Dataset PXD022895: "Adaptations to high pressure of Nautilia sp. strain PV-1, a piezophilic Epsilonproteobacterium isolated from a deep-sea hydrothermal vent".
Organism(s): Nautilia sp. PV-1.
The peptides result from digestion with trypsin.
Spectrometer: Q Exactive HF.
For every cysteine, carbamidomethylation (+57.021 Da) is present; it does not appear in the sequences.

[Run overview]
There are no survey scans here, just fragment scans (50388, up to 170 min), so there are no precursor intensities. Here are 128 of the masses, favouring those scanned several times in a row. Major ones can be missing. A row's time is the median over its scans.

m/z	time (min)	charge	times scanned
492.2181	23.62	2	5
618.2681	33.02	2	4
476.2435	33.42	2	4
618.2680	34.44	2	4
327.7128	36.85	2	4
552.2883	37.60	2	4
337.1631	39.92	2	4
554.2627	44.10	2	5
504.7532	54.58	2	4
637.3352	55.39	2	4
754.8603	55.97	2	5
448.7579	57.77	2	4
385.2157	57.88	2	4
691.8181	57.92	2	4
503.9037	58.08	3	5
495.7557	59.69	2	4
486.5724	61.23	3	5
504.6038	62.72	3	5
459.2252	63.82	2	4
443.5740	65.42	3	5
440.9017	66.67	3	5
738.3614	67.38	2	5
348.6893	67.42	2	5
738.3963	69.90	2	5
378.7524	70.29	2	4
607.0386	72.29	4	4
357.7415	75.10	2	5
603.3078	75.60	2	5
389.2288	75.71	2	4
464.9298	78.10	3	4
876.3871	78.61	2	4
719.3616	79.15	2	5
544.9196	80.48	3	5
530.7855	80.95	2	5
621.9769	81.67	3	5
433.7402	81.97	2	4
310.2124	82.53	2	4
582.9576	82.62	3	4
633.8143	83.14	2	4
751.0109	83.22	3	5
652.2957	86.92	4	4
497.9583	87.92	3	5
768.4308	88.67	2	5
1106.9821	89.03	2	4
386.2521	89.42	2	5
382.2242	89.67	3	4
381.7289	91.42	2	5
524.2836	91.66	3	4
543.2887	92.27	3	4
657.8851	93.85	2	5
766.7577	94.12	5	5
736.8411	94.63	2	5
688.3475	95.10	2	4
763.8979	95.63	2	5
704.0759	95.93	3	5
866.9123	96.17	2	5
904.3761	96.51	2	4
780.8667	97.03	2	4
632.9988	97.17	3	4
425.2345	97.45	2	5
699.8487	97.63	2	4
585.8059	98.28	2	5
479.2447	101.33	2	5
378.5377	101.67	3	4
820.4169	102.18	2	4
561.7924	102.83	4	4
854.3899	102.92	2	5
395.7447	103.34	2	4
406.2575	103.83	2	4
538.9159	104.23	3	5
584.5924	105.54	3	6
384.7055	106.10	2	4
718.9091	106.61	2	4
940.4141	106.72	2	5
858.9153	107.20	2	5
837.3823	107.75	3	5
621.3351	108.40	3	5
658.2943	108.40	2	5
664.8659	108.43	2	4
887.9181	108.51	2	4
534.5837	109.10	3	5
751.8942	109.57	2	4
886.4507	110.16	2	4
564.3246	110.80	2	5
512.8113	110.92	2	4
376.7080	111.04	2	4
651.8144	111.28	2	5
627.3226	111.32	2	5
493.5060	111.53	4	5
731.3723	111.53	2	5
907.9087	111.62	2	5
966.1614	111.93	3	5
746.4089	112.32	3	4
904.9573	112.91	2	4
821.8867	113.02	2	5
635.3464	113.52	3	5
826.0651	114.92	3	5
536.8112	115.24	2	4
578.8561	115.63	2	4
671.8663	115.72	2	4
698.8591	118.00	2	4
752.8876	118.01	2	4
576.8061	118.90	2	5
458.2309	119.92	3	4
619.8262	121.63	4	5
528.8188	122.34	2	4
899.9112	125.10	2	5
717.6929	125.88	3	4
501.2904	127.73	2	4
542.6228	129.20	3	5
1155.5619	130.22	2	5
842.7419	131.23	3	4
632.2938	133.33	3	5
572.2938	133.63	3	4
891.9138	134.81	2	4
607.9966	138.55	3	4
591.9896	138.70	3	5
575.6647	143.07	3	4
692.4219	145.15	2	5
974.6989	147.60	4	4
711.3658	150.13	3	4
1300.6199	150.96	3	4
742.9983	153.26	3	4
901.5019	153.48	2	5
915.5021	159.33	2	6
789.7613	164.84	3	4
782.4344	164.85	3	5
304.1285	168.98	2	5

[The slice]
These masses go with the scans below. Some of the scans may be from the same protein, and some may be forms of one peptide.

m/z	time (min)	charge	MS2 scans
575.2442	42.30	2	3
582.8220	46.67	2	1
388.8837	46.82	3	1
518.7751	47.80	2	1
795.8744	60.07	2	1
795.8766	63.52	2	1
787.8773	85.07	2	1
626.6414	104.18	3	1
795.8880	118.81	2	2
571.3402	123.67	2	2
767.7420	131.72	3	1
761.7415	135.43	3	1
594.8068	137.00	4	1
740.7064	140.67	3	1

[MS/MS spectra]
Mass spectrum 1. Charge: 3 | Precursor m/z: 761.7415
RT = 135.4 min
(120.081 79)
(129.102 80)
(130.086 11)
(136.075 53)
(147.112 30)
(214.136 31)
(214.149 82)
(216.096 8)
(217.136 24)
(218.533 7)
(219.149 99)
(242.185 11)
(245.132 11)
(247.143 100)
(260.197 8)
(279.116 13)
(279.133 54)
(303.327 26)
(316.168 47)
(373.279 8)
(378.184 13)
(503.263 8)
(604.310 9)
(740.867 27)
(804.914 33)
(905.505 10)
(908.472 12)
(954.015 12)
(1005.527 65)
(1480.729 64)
Top hit: VFMIAIKPSYQPNYEELIK
Certainty: 0.99
Fragment annotation: 247.143 [b2] | 219.149 [a2] | 129.102 [y1-H2O] | 120.081 [immonium F] | 1005.527 [y8] | 1480.729 [y12] | 136.075 [immonium Y] | 316.168 [int(MIA)] | 804.914 [y13++] | 147.112 [y1] | 740.867 [y12++] | 217.136 [int(MI-CO)] | 279.116 [int(FM)] | 378.184 [b3] | 908.472 [y7] | 245.132 [int(MI)] | 242.185 [y2-H2O] | 130.086 [y1-NH3] | 503.263 [y8++] | 260.197 [y2] | 373.279 [y3]

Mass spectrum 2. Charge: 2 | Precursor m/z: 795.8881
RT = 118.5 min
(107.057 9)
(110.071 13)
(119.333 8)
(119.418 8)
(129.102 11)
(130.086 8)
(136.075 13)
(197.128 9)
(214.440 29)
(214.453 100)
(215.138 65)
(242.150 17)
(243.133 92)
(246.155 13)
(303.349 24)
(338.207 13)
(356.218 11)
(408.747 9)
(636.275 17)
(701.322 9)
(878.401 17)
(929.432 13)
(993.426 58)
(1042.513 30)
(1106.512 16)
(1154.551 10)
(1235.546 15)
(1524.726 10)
Top hit: ELLEIDLEQM(ox)DAR
Certainty: 0.99
Fragment annotation: 243.133 [b2] | 215.138 [a2] | 993.426 [y8] | 1042.513 [y9-CH4SO] | 878.401 [y7] | 636.275 [y5] | 1106.512 [y9] | 1235.546 [y10] | 246.155 [y2] | 929.432 [y8-CH4SO] | 338.207 [b3-H2O] | 356.218 [b3] | 701.322 [y6-CH4SO]

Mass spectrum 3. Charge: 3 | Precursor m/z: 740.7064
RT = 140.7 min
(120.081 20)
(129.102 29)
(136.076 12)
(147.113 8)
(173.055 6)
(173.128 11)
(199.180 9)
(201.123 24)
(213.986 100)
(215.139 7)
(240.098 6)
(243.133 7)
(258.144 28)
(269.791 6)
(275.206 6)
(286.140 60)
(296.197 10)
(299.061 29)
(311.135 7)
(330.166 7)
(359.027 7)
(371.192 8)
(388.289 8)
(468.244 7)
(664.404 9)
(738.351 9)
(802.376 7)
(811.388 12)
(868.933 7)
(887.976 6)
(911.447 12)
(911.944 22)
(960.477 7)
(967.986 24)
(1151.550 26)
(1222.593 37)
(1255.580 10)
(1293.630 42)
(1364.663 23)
Top hit: DGILSLEQAAANEEDEFLKK
Certainty: 0.99
Fragment annotation: 286.140 [b3] | 1293.630 [y11] | 1222.593 [y10] | 129.102 [y1-H2O] | 258.144 [a3] | 1151.550 [y9] | 201.123 [int(LS)] | 967.986 [y17++] | 1364.663 [y12] | 911.944 [y16++ isotope] | 120.081 [immonium F] | 811.388 [y14++] | 911.447 [y16++] | 173.128 [int(LS-CO)] | 738.351 [y13-NH3++] | 664.404 [y5] | 388.289 [y3] | 147.113 [y1] | 371.192 [int(LEQ)] | 243.133 [int(LE)] | 330.166 [int(SLE)] | 215.139 [int(LE-CO)] | 802.376 [y14-H2O++] | 468.244 [b5-H2O] | 275.206 [y2] | 173.055 [b2]

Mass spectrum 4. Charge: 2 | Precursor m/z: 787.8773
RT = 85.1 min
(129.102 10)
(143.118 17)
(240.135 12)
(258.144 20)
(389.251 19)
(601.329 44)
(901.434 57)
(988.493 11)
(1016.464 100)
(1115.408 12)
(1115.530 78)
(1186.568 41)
Top hit: GLSMAVDGNEPDTIR
Certainty: 0.99
Fragment annotation: 1016.464 [y9] | 1115.530 [y10] | 901.434 [y8] | 601.329 [y5] | 1186.568 [y11] | 258.144 [b3] | 389.251 [y3] | 143.118 [a2] | 240.135 [b3-H2O]

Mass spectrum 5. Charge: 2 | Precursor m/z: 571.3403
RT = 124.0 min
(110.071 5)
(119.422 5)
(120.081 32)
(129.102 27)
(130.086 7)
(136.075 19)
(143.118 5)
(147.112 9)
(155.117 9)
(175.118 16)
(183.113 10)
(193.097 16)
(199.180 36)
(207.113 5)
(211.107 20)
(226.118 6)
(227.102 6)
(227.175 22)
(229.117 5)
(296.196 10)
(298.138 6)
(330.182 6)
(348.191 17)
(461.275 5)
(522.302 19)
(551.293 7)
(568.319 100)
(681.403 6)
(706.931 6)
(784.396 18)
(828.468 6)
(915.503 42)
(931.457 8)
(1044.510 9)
Top hit: LLSFLPPAQR
Certainty: 0.99
Fragment annotation: 568.319 [y5] | 915.503 [y8] | 199.180 [a2] | 120.081 [immonium F] | 227.175 [b2] | 348.191 [int(LSF)] | 175.118 [y1] | 296.196 [b3-H2O] | 551.293 [y5-NH3] | 681.403 [y6] | 330.182 [int(LSF-H2O)] | 828.468 [y7] | 461.275 [b4]

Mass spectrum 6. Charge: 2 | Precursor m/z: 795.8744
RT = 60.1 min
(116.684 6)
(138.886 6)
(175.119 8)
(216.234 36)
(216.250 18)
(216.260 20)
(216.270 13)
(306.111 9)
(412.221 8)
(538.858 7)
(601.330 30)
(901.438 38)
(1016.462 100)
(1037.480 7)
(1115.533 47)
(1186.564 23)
Compared with scan 4, the neutral mass is about 15.99 Da heavier. Shared peaks include scan 4's y5, y8, y9, y10 and y11.
Top hit: GLSM(ox)AVDGNEPDTIR
Certainty: 0.90
Fragment annotation: 1016.462 [y9] | 1115.533 [y10] | 901.438 [y8] | 601.330 [y5] | 1186.564 [y11] | 306.111 [int(SM(ox)A)] | 175.119 [y1] | 412.221 [b5-CH4SO]

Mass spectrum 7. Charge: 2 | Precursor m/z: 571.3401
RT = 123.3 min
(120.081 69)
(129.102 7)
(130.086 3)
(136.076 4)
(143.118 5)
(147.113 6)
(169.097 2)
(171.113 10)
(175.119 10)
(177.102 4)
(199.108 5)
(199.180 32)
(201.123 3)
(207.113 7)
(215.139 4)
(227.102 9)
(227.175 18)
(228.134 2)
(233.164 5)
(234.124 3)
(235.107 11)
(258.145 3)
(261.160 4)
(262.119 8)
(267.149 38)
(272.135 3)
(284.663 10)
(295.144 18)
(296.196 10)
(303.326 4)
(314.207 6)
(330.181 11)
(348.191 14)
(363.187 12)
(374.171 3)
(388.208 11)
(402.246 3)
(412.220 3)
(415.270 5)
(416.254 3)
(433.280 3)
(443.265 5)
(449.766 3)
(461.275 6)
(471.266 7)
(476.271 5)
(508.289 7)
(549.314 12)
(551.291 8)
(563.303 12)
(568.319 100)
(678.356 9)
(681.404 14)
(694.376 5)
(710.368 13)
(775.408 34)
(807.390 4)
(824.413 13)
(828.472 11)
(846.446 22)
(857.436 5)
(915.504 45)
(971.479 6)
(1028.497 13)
Same precursor as scan 5. Recurring here: that scan's b2, b4, y1, y5, y6, y7 and y8.
Top hit: LLSFLPPAQR
Certainty: 0.99
Fragment annotation: 568.319 [y5] | 120.081 [immonium F] | 915.504 [y8] | 199.180 [a2] | 227.175 [b2] | 681.404 [y6] | 348.191 [int(LSF)] | 828.472 [y7] | 235.107 [int(SF)] | 330.181 [int(LSF-H2O)] | 296.196 [b3-H2O] | 284.663 [y5++] | 175.119 [y1] | 551.291 [y5-NH3] | 207.113 [int(SF-CO)] | 471.266 [y4] | 461.275 [b4] | 314.207 [b3] | 443.265 [b4-H2O] | 233.164 [int(FL-CO)] | 261.160 [int(FL)] | 433.280 [a4] | 201.123 [int(LS)] | 169.097 [int(PA)]

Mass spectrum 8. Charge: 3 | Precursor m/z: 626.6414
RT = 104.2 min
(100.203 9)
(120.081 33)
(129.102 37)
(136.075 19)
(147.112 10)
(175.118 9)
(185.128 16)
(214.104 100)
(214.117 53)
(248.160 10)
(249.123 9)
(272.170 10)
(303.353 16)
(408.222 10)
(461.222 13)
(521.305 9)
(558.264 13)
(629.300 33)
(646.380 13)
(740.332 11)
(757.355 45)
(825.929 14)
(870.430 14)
Top hit: TM(ox)IIEGIM(ox)SIQAGDNPR
Certainty: 0.90
Fragment annotation: 757.355 [y7] | 629.300 [y6] | 870.430 [y8] | 558.264 [y5] | 740.332 [y7-NH3] | 272.170 [y2] | 175.118 [y1]

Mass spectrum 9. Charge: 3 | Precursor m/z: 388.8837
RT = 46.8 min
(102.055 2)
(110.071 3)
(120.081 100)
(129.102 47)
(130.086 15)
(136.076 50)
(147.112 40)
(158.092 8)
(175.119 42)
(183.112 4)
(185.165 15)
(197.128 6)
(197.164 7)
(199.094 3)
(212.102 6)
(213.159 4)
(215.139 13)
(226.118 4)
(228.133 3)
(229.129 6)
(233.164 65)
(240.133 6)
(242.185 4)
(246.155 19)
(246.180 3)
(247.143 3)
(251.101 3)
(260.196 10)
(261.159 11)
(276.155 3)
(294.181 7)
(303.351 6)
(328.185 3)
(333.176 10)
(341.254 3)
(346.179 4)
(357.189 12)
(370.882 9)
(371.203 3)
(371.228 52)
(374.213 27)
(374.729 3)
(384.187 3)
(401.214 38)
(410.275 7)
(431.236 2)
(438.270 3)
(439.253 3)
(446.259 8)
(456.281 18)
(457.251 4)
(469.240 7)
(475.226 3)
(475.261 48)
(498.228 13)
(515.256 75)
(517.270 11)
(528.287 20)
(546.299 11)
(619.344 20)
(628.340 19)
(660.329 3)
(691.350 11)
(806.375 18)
Top hit: KLVDYATQAR
Certainty: 0.99
Fragment annotation: 136.076 [immonium Y] | 475.261 [y4] | 175.119 [y1] | 374.213 [y3] | 528.287 [y5-H2O] | 619.344 [b5] | 246.155 [y2] | 456.281 [b4] | 806.375 [y7-H2O] | 357.189 [y3-NH3] | 691.350 [y6-H2O] | 546.299 [y5] | 158.092 [y1-NH3] | 229.129 [y2-NH3] | 457.251 [y4-H2O] | 346.179 [y6-H2O++] | 242.185 [b2] | 341.254 [b3] | 438.270 [b4-H2O] | 439.253 [b4-NH3] | 328.185 [int(LVD)]

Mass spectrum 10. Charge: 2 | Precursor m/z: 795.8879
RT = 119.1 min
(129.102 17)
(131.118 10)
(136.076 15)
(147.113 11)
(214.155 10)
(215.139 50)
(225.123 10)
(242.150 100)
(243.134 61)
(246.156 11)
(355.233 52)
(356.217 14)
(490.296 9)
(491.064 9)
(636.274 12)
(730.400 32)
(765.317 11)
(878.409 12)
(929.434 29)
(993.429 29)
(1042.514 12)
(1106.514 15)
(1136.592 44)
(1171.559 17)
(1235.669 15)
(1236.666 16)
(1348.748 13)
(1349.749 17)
The same precursor as scan 2. Shared peaks include that scan's b2, b3, y2, y5, y7, y8 and y9.
Top hit: ELLEIDLEQM(ox)DAR
Certainty: 0.99
Fragment annotation: 243.134 [b2] | 215.139 [a2] | 929.434 [y8-CH4SO] | 993.429 [y8] | 1171.559 [y10-CH4SO] | 1106.514 [y9] | 356.217 [b3] | 1042.514 [y9-CH4SO] | 878.409 [y7] | 636.274 [y5] | 246.156 [y2] | 765.317 [y6] | 225.123 [b2-H2O]

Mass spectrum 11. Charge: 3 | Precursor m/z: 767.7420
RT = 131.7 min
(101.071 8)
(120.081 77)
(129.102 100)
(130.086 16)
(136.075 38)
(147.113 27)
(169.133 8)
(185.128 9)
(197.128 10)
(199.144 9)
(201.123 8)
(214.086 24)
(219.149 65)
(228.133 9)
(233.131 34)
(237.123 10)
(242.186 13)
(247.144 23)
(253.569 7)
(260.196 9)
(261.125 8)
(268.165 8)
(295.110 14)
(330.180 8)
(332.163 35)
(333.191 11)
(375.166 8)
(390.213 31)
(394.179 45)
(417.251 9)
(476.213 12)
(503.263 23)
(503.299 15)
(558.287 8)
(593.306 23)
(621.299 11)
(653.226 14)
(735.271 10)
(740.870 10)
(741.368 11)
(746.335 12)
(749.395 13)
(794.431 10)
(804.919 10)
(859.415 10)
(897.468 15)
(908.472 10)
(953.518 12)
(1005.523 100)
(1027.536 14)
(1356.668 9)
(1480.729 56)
Top hit: VFM(ox)IAIKPSYQPNYEELIK selected as M+2
Certainty: 0.99
Fragment annotation: 129.102 [y1-H2O] | 1005.523 [y8] | 120.081 [immonium F] | 219.149 [a2] | 1480.729 [y12] | 394.179 [b3] | 136.075 [immonium Y] | 332.163 [int(M(ox)IA)] | 233.131 [int(M(ox)I-CO)] | 147.113 [y1] | 503.263 [y8++] | 247.144 [b2] | 130.086 [y1-NH3] | 295.110 [int(FM(ox))] | 242.186 [y2-H2O] | 746.335 [int(PNYEEL)] | 953.518 [y16++] | 476.213 [int(PSYQ)] | 741.368 [y12++ isotope] | 804.919 [y13++] | 740.870 [y12++] | 794.431 [y6] | 908.472 [y7] | 260.196 [y2] | 185.128 [int(IA)] | 375.166 [int(PNY)] | 101.071 [immonium Q] | 558.287 [y9-H2O++] | 330.180 [b3-CH4SO] | 261.125 [int(M(ox)I)]

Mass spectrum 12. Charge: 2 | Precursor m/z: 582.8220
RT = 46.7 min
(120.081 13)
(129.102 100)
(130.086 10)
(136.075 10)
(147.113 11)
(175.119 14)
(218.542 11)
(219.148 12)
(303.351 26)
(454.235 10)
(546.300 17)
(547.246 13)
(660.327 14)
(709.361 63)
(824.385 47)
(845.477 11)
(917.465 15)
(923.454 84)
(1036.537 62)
Top hit: KLVDYATQAR
Certainty: 0.99
Fragment annotation: 923.454 [y8] | 709.361 [y6] | 1036.537 [y9] | 824.385 [y7] | 546.300 [y5] | 175.119 [y1] | 136.075 [immonium Y]

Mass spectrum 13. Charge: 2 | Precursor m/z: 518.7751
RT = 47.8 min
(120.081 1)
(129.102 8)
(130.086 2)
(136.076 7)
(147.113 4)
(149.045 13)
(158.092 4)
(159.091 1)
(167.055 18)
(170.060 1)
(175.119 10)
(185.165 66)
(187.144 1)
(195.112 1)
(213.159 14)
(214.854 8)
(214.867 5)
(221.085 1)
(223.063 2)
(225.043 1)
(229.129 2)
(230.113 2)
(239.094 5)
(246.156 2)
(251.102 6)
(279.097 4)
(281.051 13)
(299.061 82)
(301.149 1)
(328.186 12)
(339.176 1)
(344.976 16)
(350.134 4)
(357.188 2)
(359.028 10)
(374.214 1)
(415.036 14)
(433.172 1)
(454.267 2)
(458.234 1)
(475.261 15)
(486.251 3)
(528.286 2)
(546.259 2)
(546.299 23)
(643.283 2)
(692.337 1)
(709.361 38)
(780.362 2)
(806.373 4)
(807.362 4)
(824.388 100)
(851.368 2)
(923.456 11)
Against scan 9, the neutral mass is about 128.09 Da lighter. Recurring here: that scan's y1, y2, y3, y4 and y5. Moved by the same mass: that scan's b3 to 213.159 (b2 here), b4 to 328.186 (b3 here).
Top hit: LVDYATQAR
Certainty: 0.99
Fragment annotation: 824.388 [y7] | 185.165 [a2] | 709.361 [y6] | 546.299 [y5] | 475.261 [y4] | 213.159 [b2] | 328.186 [b3] | 923.456 [y8] | 175.119 [y1] | 136.076 [immonium Y] | 251.102 [int(DY-CO)] | 279.097 [int(DY)] | 807.362 [y7-NH3] | 350.134 [int(DYA)] | 806.373 [y7-H2O] | 158.092 [y1-NH3] | 357.188 [y3-NH3] | 229.129 [y2-NH3] | 528.286 [y5-H2O] | 246.156 [y2] | 230.113 [int(TQ)] | 458.234 [y4-NH3] | 692.337 [y6-NH3] | 301.149 [int(ATQ)] | 374.214 [y3]

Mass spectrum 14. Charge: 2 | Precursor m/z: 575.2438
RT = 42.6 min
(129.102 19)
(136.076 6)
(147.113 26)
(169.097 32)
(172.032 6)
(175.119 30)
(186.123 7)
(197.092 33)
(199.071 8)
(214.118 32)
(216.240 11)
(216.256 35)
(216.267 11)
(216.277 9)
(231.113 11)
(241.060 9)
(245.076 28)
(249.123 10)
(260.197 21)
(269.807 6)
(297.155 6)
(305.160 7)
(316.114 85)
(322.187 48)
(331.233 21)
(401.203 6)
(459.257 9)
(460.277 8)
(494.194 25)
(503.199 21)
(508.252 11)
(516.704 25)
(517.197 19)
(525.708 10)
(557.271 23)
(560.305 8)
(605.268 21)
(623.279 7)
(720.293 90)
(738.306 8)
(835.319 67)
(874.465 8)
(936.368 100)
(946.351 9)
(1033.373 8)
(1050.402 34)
Top hit: no confident match

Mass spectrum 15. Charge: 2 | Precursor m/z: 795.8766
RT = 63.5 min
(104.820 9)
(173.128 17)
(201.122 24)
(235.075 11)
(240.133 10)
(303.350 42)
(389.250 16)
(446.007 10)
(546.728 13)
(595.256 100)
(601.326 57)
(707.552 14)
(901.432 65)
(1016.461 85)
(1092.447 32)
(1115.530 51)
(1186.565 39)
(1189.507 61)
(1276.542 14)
Same precursor as scan 6, but 3 min later. Shared peaks include that scan's y5, y8, y9, y10 and y11.
Top hit: GLSM(ox)AVDGNEPDTIR
Certainty: 0.90
Fragment annotation: 1016.461 [y9] | 901.432 [y8] | 601.326 [y5] | 1115.530 [y10] | 1186.565 [y11] | 201.122 [int(LS)] | 173.128 [int(LS-CO)] | 389.250 [y3] | 235.075 [int(SM(ox))] | 240.133 [b3-H2O]

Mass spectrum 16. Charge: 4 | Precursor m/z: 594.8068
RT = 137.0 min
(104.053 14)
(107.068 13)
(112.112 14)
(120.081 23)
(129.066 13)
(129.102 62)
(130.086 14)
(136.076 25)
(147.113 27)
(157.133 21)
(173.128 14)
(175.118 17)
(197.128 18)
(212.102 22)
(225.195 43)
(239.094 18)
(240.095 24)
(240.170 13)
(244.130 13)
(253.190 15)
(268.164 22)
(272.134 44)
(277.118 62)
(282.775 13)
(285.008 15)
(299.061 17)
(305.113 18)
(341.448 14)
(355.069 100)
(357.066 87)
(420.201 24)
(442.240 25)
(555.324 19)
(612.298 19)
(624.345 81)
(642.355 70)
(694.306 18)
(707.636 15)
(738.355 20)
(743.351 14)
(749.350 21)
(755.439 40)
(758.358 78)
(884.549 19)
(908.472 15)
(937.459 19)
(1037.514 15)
Top hit: RDGILSLEQAAANEEDEFLKK
Certainty: 0.90
Fragment annotation: 624.345 [b6-H2O] | 642.355 [b6] | 129.102 [y1-H2O] | 272.134 [b2] | 755.439 [b7] | 147.113 [y1] | 442.240 [b4] | 120.081 [immonium F] | 738.355 [y13-NH3++] | 555.324 [b5] | 908.472 [y7] | 1037.514 [y8] | 130.086 [y1-NH3]

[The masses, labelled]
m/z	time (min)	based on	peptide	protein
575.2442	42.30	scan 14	not assigned	-
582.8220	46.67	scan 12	KLVDYATQAR	Motility protein A-flagellar motor component (B9LAA0)
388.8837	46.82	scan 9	KLVDYATQAR	Motility protein A-flagellar motor component (B9LAA0)
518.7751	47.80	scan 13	LVDYATQAR	Motility protein A-flagellar motor component (B9LAA0)
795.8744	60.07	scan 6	GLSM(ox)AVDGNEPDTIR	Motility protein A-flagellar motor component (B9LAA0)
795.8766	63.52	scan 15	GLSM(ox)AVDGNEPDTIR	Motility protein A-flagellar motor component (B9LAA0)
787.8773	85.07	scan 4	GLSMAVDGNEPDTIR	Motility protein A-flagellar motor component (B9LAA0)
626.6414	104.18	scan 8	TM(ox)IIEGIM(ox)SIQAGDNPR	Motility protein A-flagellar motor component (B9LAA0)
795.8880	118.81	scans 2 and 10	ELLEIDLEQM(ox)DAR	Motility protein A-flagellar motor component (B9LAA0)
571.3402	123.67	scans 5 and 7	LLSFLPPAQR	Motility protein A-flagellar motor component (B9LAA0)
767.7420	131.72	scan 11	VFM(ox)IAIKPSYQPNYEELIK selected as M+2	Motility protein A-flagellar motor component (B9LAA0)
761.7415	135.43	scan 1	VFMIAIKPSYQPNYEELIK	Motility protein A-flagellar motor component (B9LAA0)
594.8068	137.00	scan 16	RDGILSLEQAAANEEDEFLKK	Motility protein A-flagellar motor component (B9LAA0)
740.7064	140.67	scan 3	DGILSLEQAAANEEDEFLKK	Motility protein A-flagellar motor component (B9LAA0)

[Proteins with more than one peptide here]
- Scans 1, 2, 3, 4, 5, 6, 7, 8, 9, 10, 11, 12, 13, 15 and 16: 9 peptides of Motility protein A-flagellar motor component (NAMH_1162, B9LAA0, Nautilia profundicola). These scans cover residues 61-138, 219-235 and 241-250 of its 255 residues.